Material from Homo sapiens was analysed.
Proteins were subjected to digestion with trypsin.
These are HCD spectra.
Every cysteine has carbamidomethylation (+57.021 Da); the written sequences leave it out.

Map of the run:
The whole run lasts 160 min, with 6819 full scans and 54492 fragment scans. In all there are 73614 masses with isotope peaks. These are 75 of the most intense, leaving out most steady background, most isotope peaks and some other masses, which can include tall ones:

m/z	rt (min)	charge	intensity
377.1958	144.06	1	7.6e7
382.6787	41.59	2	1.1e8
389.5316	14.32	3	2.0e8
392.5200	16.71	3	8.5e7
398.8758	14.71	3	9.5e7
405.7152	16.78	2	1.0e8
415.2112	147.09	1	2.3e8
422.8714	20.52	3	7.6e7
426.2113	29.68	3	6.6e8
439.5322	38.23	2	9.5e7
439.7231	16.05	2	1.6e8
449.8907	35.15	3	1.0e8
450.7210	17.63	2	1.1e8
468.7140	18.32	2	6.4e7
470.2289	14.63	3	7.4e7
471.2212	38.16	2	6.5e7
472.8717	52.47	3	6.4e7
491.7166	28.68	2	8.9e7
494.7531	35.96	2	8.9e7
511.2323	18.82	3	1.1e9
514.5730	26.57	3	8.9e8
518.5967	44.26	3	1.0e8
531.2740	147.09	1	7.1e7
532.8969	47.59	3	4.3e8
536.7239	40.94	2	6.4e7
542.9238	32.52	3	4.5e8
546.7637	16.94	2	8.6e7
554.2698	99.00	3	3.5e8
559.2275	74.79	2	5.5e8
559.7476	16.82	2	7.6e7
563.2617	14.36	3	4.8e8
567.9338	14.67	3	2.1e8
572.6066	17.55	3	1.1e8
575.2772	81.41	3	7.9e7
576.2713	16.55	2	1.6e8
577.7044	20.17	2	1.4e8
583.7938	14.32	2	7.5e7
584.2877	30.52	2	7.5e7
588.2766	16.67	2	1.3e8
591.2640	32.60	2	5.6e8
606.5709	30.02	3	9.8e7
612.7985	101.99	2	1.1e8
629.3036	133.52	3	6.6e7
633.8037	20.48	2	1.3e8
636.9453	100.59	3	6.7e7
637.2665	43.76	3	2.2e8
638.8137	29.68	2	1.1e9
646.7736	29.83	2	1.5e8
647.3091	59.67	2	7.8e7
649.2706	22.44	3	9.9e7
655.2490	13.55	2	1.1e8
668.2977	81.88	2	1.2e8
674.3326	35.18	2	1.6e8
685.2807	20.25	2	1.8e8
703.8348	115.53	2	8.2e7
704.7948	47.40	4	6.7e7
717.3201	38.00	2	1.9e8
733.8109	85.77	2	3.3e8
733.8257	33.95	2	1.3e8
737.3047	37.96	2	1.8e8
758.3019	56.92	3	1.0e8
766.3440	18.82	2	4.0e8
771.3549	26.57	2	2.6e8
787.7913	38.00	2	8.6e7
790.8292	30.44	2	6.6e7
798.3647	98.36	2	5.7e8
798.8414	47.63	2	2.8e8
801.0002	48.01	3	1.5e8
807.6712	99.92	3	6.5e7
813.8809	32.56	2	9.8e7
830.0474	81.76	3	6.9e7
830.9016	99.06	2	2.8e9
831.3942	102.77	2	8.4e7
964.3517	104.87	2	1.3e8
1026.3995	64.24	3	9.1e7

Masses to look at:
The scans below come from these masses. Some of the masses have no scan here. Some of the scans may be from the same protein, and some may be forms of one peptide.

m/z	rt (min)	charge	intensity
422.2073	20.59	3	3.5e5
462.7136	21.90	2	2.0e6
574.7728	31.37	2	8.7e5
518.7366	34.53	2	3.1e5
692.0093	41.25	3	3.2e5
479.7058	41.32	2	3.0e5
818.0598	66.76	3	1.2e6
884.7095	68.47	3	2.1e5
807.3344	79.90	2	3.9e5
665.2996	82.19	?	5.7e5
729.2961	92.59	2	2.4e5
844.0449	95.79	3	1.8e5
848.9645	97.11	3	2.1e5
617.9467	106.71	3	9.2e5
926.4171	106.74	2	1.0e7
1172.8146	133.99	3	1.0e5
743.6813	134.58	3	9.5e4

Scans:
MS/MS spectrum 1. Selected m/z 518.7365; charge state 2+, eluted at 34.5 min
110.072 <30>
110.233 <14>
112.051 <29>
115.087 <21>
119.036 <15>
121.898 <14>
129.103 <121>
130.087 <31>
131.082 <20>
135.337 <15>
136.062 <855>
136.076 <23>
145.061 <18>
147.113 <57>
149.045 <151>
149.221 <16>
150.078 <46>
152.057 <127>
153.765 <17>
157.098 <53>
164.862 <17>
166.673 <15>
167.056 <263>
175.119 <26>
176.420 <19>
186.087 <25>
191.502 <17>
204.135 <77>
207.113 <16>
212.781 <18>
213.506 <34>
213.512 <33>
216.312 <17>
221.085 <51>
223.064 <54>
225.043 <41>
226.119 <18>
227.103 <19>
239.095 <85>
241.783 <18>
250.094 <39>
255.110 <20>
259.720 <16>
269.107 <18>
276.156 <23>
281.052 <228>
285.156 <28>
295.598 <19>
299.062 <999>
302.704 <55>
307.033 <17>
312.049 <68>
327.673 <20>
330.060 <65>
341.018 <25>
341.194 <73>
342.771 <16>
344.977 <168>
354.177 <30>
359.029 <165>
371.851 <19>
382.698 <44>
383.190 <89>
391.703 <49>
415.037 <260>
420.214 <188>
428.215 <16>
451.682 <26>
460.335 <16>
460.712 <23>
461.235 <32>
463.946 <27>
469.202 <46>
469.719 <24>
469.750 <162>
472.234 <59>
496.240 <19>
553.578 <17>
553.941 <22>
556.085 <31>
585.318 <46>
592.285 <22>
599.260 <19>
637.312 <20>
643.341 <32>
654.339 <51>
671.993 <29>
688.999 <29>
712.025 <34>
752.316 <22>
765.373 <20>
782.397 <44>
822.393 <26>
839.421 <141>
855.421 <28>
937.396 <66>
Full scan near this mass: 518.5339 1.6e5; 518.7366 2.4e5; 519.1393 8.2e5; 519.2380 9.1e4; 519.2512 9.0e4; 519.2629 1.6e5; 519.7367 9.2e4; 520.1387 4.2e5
Identified fragments: {"y1 +K": 147.113, "y2 +G": 204.135, "y3 +H": 341.194, "y4 +M": 472.234, "y5 +I": 585.318, "y6 +S(ph)": 752.316, "y8 +GQ": 937.396, "y8++": 469.202, "b2 +VG": 157.098, "b3 +Q": 285.156, "y1-NH3": 130.087, "y6-H3PO4": 654.339, "y6-H3PO4++": 327.673, "y7-H3PO4": 782.397, "y7-H3PO4++": 391.703, "y8-H3PO4": 839.421, "y8-H3PO4++": 420.214, "b4-H3PO4": 354.177, "a2": 129.103, "precursor-H3PO4++": 469.750, "imm H": 110.072}
Suggested sequence: VGQS(ph)IMHGK
Est. probability: 99%
From: Adenylate cyclase type 9 (ADCY9, O60503)

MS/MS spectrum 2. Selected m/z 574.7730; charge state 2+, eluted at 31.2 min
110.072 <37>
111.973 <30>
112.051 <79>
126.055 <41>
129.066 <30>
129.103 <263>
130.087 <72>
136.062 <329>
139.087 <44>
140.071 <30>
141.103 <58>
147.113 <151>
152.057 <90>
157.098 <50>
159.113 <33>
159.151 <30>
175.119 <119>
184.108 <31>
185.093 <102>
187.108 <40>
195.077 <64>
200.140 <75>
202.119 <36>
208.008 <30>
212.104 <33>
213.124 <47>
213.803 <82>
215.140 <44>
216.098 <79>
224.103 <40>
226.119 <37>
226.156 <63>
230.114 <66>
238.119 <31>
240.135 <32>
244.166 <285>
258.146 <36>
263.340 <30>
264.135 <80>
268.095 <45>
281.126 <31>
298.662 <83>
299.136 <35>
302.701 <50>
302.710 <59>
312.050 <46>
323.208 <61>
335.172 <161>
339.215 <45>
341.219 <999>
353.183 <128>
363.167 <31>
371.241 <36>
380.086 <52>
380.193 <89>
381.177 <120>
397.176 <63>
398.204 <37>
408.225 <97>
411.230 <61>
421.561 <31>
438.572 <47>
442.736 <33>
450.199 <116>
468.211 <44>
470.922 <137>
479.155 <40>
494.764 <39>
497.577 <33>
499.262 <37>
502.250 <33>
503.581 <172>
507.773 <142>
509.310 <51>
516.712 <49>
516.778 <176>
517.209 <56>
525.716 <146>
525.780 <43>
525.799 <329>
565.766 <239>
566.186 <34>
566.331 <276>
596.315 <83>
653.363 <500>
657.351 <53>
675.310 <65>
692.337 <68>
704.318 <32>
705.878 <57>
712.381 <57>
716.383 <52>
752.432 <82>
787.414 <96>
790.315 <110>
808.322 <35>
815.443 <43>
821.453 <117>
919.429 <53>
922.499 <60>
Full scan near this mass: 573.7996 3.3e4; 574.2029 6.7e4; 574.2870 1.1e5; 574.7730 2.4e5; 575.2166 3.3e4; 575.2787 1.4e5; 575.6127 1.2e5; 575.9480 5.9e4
Identified fragments: {"y1 +K": 147.113, "y2 +P": 244.166, "y3 +P": 341.219, "y5 +PA": 509.310, "y6 +G": 566.331, "y7 +S": 653.363, "y8 +V": 752.432, "y9 +S(ph)": 919.429, "b2 +QT": 230.114, "b8": 808.322, "y1-H2O": 129.103, "y1-NH3": 130.087, "y2-H2O": 226.156, "y3-H2O": 323.208, "y9-H3PO4": 821.453, "y9-H3PO4++": 411.230, "y10-H3PO4": 922.499, "b2-H2O": 212.104, "b3-H3PO4": 299.136, "b3-NH3": 380.086, "b4-H3PO4": 398.204, "b4-NH3": 479.155, "b5-NH3": 566.186, "b8-H2O": 790.315, "a2": 202.119, "precursor-H3PO4++": 525.780, "precursor-H2O++": 565.766, "int GPA": 226.119}
Suggested sequence: QTS(ph)VSGPAPPK
Est. probability: 99%
From: Synapsin-1 (SYN1, P17600)

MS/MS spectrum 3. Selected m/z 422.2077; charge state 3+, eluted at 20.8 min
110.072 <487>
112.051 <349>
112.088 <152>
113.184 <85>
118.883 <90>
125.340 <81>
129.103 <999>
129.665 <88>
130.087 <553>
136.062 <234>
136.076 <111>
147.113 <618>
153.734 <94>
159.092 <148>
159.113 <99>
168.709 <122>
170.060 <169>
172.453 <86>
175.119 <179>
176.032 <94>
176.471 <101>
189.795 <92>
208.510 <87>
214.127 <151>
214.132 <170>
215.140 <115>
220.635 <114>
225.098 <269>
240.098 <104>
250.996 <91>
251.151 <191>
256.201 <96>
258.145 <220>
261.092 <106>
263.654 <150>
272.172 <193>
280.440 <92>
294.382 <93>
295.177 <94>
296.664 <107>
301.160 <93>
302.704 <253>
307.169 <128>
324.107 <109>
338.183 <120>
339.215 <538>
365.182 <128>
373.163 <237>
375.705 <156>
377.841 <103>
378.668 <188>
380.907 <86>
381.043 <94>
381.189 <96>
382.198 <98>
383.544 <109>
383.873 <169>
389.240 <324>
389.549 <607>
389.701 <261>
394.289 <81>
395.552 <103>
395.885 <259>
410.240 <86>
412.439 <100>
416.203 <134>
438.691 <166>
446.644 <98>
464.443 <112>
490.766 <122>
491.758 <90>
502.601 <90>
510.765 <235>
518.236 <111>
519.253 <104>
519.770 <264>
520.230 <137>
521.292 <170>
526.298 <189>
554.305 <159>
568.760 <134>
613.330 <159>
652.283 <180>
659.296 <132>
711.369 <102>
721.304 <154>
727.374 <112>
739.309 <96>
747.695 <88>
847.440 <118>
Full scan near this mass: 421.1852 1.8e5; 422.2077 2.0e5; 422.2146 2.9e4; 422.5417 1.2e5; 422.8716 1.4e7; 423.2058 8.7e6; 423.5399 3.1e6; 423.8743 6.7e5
Identified fragments: {"y1 +K": 147.113, "y3 +LE": 389.240, "y4 +H": 526.298, "y4++": 263.654, "y5 +S": 613.330, "y5++": 307.169, "y6 +N": 727.374, "b2 +RS(ph)": 324.107, "b5 +LTN": 652.283, "b6 +S": 739.309, "b7++ +H": 438.691, "y1-H2O": 129.103, "y1-NH3": 130.087, "y2-H2O": 258.145, "b3-H3PO4": 339.215, "b4-H2O": 520.230, "b4-H3PO4++": 220.635, "b5-H3PO4": 554.305, "b6-H2O": 721.304, "b7-H3PO4++": 389.701, "b9-H3PO4++": 510.765, "precursor-H3PO4+++": 389.549, "precursor-H2O+++": 416.203, "int SHL": 338.183, "imm H": 110.072, "imm R-NH3": 112.088}
Suggested sequence: RS(ph)LTNSHLEK
Est. probability: 99%
From: Sodium-coupled neutral amino acid symporter 1 (SLC38A1, Q9H2H9)

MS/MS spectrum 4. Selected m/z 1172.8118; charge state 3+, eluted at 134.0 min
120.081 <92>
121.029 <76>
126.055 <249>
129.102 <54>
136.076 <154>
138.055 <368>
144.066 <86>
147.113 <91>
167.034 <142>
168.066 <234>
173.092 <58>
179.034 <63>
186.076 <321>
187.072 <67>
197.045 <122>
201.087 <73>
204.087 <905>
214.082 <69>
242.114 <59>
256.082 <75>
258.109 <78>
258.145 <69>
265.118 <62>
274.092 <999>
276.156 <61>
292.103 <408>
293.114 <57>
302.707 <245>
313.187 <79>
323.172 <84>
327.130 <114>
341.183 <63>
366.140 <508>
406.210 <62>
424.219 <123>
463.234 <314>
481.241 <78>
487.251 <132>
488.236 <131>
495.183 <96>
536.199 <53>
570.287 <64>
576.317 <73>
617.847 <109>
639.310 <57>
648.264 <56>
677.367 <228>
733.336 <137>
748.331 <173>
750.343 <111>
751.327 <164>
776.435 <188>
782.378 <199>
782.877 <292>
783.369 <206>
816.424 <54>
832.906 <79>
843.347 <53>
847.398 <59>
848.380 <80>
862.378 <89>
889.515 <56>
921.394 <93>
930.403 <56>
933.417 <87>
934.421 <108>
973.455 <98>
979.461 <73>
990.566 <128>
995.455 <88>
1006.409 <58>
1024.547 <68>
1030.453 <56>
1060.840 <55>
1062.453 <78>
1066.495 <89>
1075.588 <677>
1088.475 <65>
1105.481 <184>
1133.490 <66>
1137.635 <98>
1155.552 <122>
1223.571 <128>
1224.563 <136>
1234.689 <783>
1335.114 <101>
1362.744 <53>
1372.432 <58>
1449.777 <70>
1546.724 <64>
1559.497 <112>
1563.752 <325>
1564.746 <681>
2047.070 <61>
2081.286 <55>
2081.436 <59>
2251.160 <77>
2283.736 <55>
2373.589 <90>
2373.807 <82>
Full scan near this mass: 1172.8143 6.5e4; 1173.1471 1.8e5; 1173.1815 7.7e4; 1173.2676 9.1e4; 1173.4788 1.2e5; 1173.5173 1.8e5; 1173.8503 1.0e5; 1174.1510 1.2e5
Identified fragments: {"y1 +K": 147.113, "y3 +MQ": 406.210, "y4 +G": 463.234, "y5 +I": 576.317, "y6 +T": 677.367, "y7 +V": 776.435, "y8 +L": 889.515, "y9 +T": 990.566, "y10 +F": 1137.635, "y11 +P": 1234.689, "y11++": 617.847, "y12 +Q": 1362.744, "y13 +S": 1449.777, "b2 +YE": 293.114, "b4 +QD": 536.199, "b12": 1372.432, "y1-H2O": 129.102, "y2-NH3": 258.145, "a2": 265.118, "imm F": 120.081, "imm Y": 136.076}
Suggested sequence: YEQDSGHDS(ph)GSEDACFDSSQPFTLVTIGMQK
Est. probability: 45%
Other contenders: YEQDS(ph)GHDSGSEDACFDSSQPFTLVTIGMQK (35%); YEQDSGHDSGS(ph)EDACFDSSQPFTLVTIGMQK (15%)
From: Isoform 4 of E3 ubiquitin-protein ligase TRIM36 (TRIM36, Q9NQ86-4) (or a close relative)

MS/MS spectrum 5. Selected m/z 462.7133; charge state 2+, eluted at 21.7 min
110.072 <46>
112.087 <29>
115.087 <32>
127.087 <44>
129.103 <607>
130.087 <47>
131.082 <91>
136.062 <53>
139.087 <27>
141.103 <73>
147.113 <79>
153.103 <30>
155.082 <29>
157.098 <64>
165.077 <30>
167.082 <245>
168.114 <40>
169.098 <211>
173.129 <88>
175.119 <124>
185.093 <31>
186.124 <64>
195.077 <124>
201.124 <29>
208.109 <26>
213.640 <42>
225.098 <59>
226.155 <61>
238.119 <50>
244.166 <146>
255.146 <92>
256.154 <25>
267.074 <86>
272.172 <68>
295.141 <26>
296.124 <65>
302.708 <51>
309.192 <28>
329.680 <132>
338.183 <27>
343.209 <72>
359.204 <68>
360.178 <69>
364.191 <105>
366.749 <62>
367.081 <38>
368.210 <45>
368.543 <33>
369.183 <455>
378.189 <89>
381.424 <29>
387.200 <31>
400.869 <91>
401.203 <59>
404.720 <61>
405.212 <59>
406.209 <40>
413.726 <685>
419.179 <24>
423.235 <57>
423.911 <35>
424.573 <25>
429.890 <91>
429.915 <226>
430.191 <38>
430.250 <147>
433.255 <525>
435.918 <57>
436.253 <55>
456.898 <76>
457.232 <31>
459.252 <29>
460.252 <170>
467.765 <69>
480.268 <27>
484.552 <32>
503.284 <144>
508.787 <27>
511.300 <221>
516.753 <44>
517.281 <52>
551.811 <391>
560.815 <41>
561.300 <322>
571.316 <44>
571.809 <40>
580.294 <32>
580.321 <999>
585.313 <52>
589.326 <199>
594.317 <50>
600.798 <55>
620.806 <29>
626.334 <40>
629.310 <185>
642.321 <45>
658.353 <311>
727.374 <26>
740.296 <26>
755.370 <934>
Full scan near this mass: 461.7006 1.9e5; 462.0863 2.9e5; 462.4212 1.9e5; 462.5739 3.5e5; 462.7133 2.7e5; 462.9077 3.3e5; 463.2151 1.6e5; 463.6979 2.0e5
Identified fragments: {"y1 +R": 175.119, "y2 +P": 272.172, "y3 +S": 359.204, "y4 +T": 460.252, "y5 +T": 561.300, "y6 +P": 658.353, "y6++": 329.680, "b2 +VS(ph)": 267.074, "y2-NH3": 255.146, "y7-H3PO4": 727.374, "y7-H3PO4++": 364.191, "b2-H3PO4": 169.098, "precursor-H3PO4++": 413.726, "imm R-NH3": 112.087}
Suggested sequence: VS(ph)PTTSPR
Est. probability: 99%
From: GAS2-like protein 1 (GAS2L1, Q99501)

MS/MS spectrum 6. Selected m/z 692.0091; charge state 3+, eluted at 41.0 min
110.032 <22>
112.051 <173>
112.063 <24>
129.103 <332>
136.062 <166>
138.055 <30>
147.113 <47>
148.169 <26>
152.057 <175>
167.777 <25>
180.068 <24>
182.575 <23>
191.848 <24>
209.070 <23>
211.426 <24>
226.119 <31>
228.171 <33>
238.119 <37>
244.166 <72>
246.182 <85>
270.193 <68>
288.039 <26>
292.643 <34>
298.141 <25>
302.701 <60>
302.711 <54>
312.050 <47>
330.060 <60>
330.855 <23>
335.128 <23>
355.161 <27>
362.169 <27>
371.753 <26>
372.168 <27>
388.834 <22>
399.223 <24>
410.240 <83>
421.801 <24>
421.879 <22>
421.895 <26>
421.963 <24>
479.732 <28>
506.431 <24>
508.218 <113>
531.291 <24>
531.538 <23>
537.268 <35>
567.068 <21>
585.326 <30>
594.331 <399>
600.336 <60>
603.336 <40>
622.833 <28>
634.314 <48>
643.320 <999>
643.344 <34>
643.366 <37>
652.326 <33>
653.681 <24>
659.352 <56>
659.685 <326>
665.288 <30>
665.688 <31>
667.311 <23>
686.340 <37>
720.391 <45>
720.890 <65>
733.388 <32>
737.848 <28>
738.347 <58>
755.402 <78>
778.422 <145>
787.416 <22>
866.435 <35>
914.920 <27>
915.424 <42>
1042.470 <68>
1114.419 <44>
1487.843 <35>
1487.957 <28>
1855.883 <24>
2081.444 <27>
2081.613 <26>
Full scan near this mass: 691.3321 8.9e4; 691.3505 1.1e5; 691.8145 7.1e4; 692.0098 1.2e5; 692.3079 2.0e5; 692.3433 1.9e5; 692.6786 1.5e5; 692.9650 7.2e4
Identified fragments: no assignments
Suggested sequence: no reliable match

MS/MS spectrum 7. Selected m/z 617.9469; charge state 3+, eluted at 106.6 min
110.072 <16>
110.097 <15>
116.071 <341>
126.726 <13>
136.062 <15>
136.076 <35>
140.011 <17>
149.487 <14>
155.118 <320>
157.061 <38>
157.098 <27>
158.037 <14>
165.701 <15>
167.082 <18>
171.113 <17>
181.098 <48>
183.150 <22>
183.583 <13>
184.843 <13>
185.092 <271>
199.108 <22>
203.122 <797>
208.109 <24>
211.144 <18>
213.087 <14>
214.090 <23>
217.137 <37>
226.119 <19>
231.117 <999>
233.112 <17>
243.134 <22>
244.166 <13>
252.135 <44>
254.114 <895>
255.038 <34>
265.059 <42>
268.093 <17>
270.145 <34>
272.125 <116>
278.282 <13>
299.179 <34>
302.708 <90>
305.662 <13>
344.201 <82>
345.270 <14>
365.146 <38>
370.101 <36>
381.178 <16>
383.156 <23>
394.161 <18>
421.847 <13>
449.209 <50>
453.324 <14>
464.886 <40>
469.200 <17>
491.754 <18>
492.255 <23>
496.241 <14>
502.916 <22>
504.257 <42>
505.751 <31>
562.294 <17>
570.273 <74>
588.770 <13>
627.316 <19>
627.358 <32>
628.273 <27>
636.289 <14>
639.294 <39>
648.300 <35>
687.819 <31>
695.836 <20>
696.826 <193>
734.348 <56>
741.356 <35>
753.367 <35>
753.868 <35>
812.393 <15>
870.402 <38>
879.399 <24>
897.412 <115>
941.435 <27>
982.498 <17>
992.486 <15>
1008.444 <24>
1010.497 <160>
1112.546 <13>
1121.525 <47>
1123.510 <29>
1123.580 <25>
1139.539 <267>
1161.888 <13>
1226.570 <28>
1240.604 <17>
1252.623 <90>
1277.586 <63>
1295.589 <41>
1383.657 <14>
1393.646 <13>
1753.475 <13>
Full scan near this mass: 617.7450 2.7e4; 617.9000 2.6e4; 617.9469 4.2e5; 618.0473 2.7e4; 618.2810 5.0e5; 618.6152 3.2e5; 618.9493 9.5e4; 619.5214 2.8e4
Identified fragments: {"y1 +P": 116.071, "y3 +SS(ph)": 370.101, "b2 +VM": 231.117, "b3 +I": 344.201, "b11": 1240.604, "y2-H3PO4": 185.092, "y2-H2O": 265.059, "y3-H3PO4": 272.125, "a2": 203.122, "int PTA-H2O": 252.135, "int PTA": 270.145, "int TEY": 394.161, "int PTAPH": 504.257, "int PHTEY": 628.273, "int PHTEYI": 741.356, "imm H": 110.072, "imm Y": 136.076}
Suggested sequence: VMIPTAPHTEYIESS(ph)P
Est. probability: 85%
From: Microtubule-associated protein 6 (MAP6, Q96JE9)

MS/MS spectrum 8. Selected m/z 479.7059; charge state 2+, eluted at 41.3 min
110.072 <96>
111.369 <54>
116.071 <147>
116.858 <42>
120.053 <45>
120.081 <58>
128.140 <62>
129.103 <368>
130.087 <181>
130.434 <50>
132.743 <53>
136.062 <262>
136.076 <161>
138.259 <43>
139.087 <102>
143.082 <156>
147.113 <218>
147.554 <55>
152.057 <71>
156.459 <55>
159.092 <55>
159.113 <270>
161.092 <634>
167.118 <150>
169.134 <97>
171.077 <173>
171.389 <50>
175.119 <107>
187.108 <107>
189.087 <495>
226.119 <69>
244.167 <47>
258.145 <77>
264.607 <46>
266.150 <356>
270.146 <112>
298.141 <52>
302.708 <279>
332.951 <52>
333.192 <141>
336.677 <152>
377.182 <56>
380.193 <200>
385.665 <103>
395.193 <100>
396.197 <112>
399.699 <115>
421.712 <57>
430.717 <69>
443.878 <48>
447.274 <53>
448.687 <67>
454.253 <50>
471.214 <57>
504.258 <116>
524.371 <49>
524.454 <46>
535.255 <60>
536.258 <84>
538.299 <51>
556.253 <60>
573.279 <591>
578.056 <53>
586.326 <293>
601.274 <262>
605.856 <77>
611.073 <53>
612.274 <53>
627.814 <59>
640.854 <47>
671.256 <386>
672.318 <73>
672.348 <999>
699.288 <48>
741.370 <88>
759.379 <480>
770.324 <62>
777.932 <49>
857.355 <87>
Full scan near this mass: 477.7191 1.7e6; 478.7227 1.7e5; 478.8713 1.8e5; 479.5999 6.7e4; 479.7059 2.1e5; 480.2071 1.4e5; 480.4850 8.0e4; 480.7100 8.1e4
Identified fragments: {"y1 +K": 147.113, "y2 +W": 333.192, "y4 +GN": 504.258, "y5 +S(ph)": 671.256, "y6 +V": 770.324, "y6++": 385.665, "y7 +S": 857.355, "b2 +TS": 189.087, "y1-H2O": 129.103, "y1-NH3": 130.087, "y5-H3PO4": 573.279, "y6-H3PO4": 672.348, "y6-H3PO4++": 336.677, "y7-H3PO4": 759.379, "y7-H3PO4++": 380.193, "b2-H2O": 171.077, "b3-H2O": 270.146, "a2": 161.092, "precursor-H3PO4++": 430.717, "int SV-CO": 159.113, "int SV": 187.108, "imm W": 159.092}
Suggested sequence: TSVS(ph)GNWK
Est. probability: 99%
From: Synapsin-1 (SYN1, P17600)

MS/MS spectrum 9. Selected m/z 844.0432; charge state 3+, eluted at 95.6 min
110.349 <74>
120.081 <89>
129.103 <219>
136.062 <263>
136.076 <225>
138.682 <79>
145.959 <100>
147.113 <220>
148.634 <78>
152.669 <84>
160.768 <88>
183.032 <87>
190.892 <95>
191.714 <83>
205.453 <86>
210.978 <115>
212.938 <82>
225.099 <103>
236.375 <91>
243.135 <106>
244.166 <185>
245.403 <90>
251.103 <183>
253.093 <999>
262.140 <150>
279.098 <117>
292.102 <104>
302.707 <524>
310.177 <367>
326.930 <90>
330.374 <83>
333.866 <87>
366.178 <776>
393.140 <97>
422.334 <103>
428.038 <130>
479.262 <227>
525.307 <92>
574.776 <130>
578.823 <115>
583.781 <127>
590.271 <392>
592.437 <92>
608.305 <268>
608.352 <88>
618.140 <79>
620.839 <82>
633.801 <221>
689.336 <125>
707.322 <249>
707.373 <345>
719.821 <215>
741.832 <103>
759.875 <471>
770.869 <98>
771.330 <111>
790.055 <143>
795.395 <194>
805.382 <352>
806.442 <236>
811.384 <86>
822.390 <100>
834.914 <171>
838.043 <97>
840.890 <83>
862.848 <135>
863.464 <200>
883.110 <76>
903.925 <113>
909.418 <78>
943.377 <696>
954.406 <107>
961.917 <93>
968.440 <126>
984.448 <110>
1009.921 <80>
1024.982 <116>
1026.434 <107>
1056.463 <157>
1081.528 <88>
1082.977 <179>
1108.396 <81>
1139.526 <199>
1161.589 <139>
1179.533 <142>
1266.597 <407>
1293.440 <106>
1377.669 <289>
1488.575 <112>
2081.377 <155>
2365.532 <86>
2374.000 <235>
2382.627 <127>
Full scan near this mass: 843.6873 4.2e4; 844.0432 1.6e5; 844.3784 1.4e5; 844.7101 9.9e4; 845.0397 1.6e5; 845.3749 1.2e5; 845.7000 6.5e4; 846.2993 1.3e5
Identified fragments: {"y1 +K": 147.113, "y2 +D": 262.140, "y6": 771.330, "y8 +GD": 943.377, "y9 +I": 1056.463, "y11 +PL": 1266.597, "y11++": 633.801, "y12++ +M(ox)": 707.322, "y15++ +GSS(ph)": 862.848, "y17++ +VV": 961.917, "y18++ +E": 1026.434, "y19++ +I": 1082.977, "y20++ +I": 1139.526, "b2 +DH": 253.093, "b3 +I": 366.178, "b4 +I": 479.262, "b5 +E": 608.305, "b6 +V": 707.373, "b7 +V": 806.442, "b8 +G": 863.464, "y1-H2O": 129.103, "y13-H3PO4++": 741.832, "b11-H3PO4++": 583.781, "a2": 225.099, "precursor-H3PO4+++": 811.384, "precursor-H2O+++": 838.043, "int IE": 243.135}
Suggested sequence: DHIIEVVGSS(ph)M(ox)PLIGDHQDEDK
Est. probability: 85%
Other contenders: DHIIEVVGS(ph)SM(ox)PLIGDHQDEDK (10%)
From: Synapsin-1 (SYN1, P17600)

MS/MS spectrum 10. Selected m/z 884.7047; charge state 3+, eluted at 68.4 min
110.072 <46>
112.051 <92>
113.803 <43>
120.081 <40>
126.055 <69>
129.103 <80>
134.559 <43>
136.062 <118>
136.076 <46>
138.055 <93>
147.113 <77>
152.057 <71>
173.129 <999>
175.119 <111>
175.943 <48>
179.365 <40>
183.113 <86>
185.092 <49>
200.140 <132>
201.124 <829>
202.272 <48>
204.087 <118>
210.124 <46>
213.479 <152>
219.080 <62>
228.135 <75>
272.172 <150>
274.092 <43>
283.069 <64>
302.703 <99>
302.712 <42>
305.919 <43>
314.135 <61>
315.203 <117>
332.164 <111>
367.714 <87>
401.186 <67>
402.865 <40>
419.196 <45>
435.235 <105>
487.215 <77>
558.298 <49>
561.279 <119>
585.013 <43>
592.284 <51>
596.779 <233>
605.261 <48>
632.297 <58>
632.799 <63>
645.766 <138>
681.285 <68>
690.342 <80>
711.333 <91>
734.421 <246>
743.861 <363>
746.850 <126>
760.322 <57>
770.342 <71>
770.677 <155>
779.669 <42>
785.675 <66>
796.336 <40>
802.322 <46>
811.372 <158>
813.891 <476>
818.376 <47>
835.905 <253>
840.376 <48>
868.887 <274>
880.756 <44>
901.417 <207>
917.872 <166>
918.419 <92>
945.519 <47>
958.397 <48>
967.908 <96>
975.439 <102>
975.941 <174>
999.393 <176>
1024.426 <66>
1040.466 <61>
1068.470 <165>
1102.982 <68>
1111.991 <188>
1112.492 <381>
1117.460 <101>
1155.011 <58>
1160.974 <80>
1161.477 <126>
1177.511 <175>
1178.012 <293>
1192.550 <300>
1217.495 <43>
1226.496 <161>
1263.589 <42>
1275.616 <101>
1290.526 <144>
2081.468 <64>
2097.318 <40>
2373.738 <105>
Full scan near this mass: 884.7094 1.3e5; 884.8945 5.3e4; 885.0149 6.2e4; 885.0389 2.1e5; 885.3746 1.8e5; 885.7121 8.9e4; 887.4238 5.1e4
Identified fragments: {"y1 +R": 175.119, "y2 +P": 272.172, "y3 +Y": 435.235, "y8": 999.393, "y11 +PGH": 1290.526, "y11++": 645.766, "y12++ +A": 681.285, "y14++ +SA": 760.322, "y17++ +DEA": 917.872, "y19++ +NV": 1024.426, "y21++ +GE": 1117.460, "y22++ +S": 1160.974, "y23++ +M": 1226.496, "b2 +TV": 201.124, "b3 +M": 332.164, "b4 +S": 419.196, "b6 +GE": 605.261, "b8 +NV": 818.376, "y5-H3PO4": 561.279, "y8-H3PO4": 901.417, "y11-H3PO4": 1192.550, "y11-H3PO4++": 596.779, "y12-H3PO4": 1263.589, "y12-H3PO4++": 632.297, "y14-H3PO4++": 711.333, "y15-H3PO4++": 746.850, "y16-H3PO4++": 811.372, "y17-H3PO4++": 868.887, "y18-H3PO4++": 918.419, "y18-H2O++": 958.397, "y19-H3PO4++": 975.439, "y21-H3PO4++": 1068.470, "y22-H3PO4++": 1111.991, "y23-H3PO4++": 1177.511, "y23-H2O++": 1217.495, "b2-H2O": 183.113, "b4-H2O": 401.186, "a2": 173.129, "int MS": 219.080, "imm H": 110.072, "imm Y": 136.076, "y12-H3PO4++ M+1": 632.799, "y19-H3PO4++ M+1": 975.941, "y22-H3PO4++ M+1": 1112.492, "y22++ M+1": 1161.477, "y23-H3PO4++ M+1": 1178.012}
Suggested sequence: TVMSGENVDEASAAPGHPQDGS(ph)YPR
Est. probability: 99%
From: Potassium voltage-gated channel subfamily A member 1 (KCNA1, Q09470)

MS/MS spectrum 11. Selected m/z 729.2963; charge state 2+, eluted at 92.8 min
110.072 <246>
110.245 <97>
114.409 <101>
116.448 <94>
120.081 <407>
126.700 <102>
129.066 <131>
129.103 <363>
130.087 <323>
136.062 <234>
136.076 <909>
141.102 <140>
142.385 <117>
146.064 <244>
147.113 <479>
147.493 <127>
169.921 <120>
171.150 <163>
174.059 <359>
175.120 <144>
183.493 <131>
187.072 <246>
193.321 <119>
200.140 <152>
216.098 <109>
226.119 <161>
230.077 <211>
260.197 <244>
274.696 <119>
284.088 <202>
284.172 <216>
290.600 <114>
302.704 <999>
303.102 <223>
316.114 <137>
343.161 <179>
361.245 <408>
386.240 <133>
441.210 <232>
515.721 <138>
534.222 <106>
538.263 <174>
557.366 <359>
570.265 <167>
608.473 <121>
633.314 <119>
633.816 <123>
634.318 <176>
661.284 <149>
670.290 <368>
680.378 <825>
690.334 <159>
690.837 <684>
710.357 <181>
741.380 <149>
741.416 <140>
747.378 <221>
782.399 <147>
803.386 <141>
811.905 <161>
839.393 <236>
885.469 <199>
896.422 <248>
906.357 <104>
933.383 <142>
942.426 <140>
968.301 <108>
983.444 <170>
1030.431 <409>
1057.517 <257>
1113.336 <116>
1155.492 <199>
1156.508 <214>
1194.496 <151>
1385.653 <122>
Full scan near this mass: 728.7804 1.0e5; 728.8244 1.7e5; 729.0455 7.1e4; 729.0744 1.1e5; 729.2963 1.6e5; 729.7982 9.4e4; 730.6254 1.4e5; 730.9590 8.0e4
Identified fragments: {"y1 +K": 147.113, "y2 +I": 260.197, "y3 +T": 361.245, "y5 +PV": 557.366, "y7 +DS(ph)": 839.393, "y9 +GS": 983.444, "y11 +GD": 1155.492, "b1 +(ac)-M": 174.059, "b2 +E": 303.102, "y1-H2O": 129.103, "y1-NH3": 130.087, "y7-H3PO4": 741.416, "y9-H3PO4": 885.469, "y11-H3PO4": 1057.517, "a1": 146.064, "int GDG": 230.077}
Suggested sequence: (ac)-MEGDGSDS(ph)PVTIK
Est. probability: 98%
From: Isoform 4 of E3 ubiquitin-protein ligase TRIM36 (TRIM36, Q9NQ86-4)

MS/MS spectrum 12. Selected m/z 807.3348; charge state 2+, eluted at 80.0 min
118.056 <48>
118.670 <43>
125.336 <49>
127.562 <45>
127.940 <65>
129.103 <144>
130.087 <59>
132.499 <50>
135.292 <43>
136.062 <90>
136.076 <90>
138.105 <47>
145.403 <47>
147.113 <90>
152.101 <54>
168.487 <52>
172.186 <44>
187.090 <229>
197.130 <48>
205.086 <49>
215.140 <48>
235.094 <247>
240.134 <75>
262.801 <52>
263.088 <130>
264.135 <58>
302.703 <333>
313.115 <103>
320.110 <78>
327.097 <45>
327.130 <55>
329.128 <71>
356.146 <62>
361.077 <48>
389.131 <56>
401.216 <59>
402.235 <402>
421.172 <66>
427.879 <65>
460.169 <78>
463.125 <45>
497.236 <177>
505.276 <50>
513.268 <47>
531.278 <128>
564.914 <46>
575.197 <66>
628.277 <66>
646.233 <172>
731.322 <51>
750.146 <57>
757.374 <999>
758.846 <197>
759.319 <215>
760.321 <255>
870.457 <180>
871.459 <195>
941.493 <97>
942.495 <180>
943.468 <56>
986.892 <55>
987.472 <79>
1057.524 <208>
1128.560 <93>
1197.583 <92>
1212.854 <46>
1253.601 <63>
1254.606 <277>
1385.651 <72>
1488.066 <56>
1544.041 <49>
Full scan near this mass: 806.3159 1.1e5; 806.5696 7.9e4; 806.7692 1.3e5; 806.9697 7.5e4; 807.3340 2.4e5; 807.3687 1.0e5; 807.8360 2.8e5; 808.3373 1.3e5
Identified fragments: {"y1 +K": 147.113, "y4 +PSA": 402.235, "y5 +E": 531.278, "y7 +PE": 757.374, "y8 +L": 870.457, "y9 +A": 941.493, "b2 +MM": 263.088, "b3 +G": 320.110, "y1-H2O": 129.103, "y1-NH3": 130.087, "y5-H2O": 513.268, "y13-H3PO4": 1253.601, "b4-H3PO4": 389.131, "b5-H3PO4": 460.169, "b6-H3PO4": 575.197, "b7-H3PO4": 646.233, "b8-H3PO4": 759.319, "a2": 235.094, "int PEE": 356.146, "y8 M+1": 871.459}
Suggested sequence: MMGS(ph)ADALPEEPSAK
Est. probability: 99%
From: Ubiquitin carboxyl-terminal hydrolase 14 (USP14, P54578)

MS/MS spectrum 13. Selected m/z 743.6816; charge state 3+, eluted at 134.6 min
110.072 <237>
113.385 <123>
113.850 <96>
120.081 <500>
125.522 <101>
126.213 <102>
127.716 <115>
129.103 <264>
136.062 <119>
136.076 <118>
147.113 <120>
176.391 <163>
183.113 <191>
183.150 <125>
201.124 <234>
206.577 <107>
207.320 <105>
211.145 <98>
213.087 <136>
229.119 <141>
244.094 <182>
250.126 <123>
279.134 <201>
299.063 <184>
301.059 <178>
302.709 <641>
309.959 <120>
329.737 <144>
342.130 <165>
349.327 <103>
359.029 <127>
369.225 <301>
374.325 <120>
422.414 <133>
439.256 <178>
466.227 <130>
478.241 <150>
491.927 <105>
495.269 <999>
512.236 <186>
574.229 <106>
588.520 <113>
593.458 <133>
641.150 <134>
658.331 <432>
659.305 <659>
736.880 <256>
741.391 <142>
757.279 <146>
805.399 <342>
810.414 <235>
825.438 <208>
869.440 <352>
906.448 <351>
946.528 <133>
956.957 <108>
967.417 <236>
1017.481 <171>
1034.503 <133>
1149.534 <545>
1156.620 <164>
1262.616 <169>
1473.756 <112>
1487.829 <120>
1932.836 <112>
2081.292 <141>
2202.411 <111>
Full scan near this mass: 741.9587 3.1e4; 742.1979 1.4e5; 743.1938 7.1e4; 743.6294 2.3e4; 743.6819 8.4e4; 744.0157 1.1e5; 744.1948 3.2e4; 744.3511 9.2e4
Identified fragments: {"y1 +K": 147.113, "y4 +PNH": 495.269, "y5 +Y": 658.331, "y6 +F": 805.399, "y7 +T": 906.448, "y8 +Q": 1034.503, "y9 +D": 1149.534, "y10 +I": 1262.616, "y12++ +PL": 736.880, "y13++ +F": 810.414, "b6": 757.279, "b8 +PL": 967.417, "y1-H2O": 129.103, "y4-NH3": 478.241, "y8-NH3": 1017.481, "b5-H3PO4": 512.236, "b6-H3PO4": 659.305, "b8-H3PO4": 869.440, "int PL-CO": 183.150, "int ID-CO": 201.124, "int PL": 211.145, "int ID": 229.119, "int DQ": 244.094, "int PLID": 439.256, "imm H": 110.072, "imm F": 120.081, "imm Y": 136.076}
Suggested sequence: LGT(ph)EEFPLIDQTFYPNHK
Est. probability: 99%
From: Synapsin-1 (SYN1, P17600)

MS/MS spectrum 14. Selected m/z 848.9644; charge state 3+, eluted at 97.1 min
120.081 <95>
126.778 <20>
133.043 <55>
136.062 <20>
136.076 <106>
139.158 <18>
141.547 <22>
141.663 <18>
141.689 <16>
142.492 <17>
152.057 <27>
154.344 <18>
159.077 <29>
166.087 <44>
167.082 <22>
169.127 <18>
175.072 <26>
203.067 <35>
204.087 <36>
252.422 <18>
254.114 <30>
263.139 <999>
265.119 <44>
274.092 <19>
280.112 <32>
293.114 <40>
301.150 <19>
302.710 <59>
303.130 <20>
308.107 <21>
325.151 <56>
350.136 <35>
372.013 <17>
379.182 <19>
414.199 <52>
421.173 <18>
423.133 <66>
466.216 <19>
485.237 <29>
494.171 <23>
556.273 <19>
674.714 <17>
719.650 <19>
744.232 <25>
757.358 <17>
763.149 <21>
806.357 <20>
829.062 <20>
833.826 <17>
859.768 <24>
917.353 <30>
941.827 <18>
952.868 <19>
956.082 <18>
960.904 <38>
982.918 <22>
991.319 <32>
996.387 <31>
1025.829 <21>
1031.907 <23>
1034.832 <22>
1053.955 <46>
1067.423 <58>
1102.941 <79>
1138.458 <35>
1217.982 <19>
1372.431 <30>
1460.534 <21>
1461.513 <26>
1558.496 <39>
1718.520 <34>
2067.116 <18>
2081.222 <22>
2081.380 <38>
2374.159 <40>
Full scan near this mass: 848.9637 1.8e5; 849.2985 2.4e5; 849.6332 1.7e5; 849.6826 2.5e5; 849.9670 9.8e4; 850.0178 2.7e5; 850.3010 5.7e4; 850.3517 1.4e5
Identified fragments: {"y1 +F": 166.087, "y2 +P": 263.139, "b2 +YE": 293.114, "b3 +Q": 421.173, "b12": 1372.431, "b13++ +D": 744.232, "b14 +A": 1558.496, "b15 +C": 1718.520, "b15++": 859.768, "b17-H3PO4++": 941.827, "a2": 265.119, "int SS": 175.072, "int DS": 203.067, "int CF-CO": 280.112, "int SSQ": 303.130, "int CF": 308.107, "int FDS": 350.136, "int CFD": 423.133, "int DACF": 494.171, "imm F": 120.081, "imm C(cam)": 133.043, "imm Y": 136.076}
Suggested sequence: YEQDSGHDS(ph)GSEDACFDSSQPF
Est. probability: 45%
Other contenders: YEQDSGHDSGS(ph)EDACFDSSQPF (30%); YEQDS(ph)GHDSGSEDACFDSSQPF (15%)
From: Isoform 4 of E3 ubiquitin-protein ligase TRIM36 (TRIM36, Q9NQ86-4) (or a close relative)

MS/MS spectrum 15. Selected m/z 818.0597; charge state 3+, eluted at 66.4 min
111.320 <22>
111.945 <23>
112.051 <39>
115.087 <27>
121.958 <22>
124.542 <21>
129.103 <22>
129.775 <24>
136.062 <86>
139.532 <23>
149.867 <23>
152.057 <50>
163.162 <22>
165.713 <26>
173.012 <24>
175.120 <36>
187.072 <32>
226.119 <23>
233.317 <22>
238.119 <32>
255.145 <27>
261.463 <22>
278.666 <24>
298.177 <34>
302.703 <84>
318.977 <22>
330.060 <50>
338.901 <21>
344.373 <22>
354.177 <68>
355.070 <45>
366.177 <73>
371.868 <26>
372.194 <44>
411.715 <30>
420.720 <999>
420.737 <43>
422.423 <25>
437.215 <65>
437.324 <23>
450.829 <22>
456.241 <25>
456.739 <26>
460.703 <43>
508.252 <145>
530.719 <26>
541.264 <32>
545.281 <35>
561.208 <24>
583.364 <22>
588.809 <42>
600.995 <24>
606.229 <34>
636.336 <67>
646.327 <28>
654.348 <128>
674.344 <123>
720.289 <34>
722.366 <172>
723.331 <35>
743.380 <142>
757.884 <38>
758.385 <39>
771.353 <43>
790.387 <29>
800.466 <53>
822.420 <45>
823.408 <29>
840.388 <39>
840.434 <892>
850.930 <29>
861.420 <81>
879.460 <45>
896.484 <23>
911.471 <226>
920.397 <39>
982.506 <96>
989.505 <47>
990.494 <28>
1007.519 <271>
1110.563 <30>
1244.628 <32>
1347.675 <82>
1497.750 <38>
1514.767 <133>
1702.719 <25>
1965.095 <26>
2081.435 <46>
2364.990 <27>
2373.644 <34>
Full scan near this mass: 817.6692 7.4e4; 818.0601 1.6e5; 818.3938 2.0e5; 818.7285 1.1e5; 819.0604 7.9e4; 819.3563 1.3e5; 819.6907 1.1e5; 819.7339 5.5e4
Identified fragments: {"y1 +R": 175.120, "y5": 545.281, "y6 +T": 646.327, "y7 +P": 743.380, "y7++": 372.194, "y8 +P": 840.434, "y8++": 420.720, "y9 +A": 911.471, "y9++": 456.241, "y10 +A": 982.506, "y11 +Q": 1110.563, "y14++ +PAS(ph)": 723.331, "b3 +LPS": 298.177, "b7": 654.348, "b9 +PQ": 879.460, "b10 +Q": 1007.519, "y8-H2O": 822.420, "y8-NH3": 823.408, "y8-H2O++": 411.715, "y14-H3PO4": 1347.675, "y14-H3PO4++": 674.344, "y17-H3PO4++": 850.930, "b7-H2O": 636.336, "b10-H2O": 989.505, "b10-NH3": 990.494, "b13-H3PO4": 1244.628, "b16-H3PO4": 1514.767, "int PQ": 226.119, "int PQQ": 354.177, "int PSPTSA": 541.264, "int PAS(ph)QAA": 606.229, "y9++ M+1": 456.739}
Suggested sequence: LPSPTSAPQQPAS(ph)QAAPPTQGQGR
Est. probability: 99%
From: Synapsin-1 (SYN1, P17600)

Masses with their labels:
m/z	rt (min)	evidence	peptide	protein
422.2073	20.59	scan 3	RS(ph)LTNSHLEK	SLC38A1
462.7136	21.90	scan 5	VS(ph)PTTSPR	GAS2L1
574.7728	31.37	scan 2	QTS(ph)VSGPAPPK	SYN1
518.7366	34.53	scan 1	VGQS(ph)IMHGK	ADCY9
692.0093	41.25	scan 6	unlabelled	-
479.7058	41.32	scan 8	TSVS(ph)GNWK	SYN1
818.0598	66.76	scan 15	LPSPTSAPQQPAS(ph)QAAPPTQGQGR	SYN1
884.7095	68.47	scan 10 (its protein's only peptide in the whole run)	TVMSGENVDEASAAPGHPQDGS(ph)YPR	KCNA1 (rests on one peptide)
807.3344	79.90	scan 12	MMGS(ph)ADALPEEPSAK	USP14
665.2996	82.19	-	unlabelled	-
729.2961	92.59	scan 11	(ac)-MEGDGSDS(ph)PVTIK	TRIM36
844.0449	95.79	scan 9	DHIIEVVGSS(ph)M(ox)PLIGDHQDEDK (site uncertain)	SYN1
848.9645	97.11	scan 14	YEQDSGHDS(ph)GSEDACFDSSQPF (site uncertain)	TRIM36 (or a close relative)
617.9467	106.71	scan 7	VMIPTAPHTEYIESS(ph)P	MAP6
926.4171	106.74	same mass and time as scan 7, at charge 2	VMIPTAPHTEYIESS(ph)P	MAP6
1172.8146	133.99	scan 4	YEQDSGHDS(ph)GSEDACFDSSQPFTLVTIGMQK (site uncertain)	TRIM36 (or a close relative)
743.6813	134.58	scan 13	LGT(ph)EEFPLIDQTFYPNHK	SYN1

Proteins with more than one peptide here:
- Scans 2, 8, 9, 13 and 15: 5 peptides of Synapsin-1 (SYN1, P17600). These scans cover residues 239-256, 329-336, 382-403, 508-531 and 566-576 of its 705 residues.
- Scans 4, 11 and 14: 3 peptides of Isoform 4 of E3 ubiquitin-protein ligase TRIM36 (TRIM36, Q9NQ86-4). These scans cover residues 1-13 and 600-630 of its 716 residues. 2 of the peptides could also come from a close relative.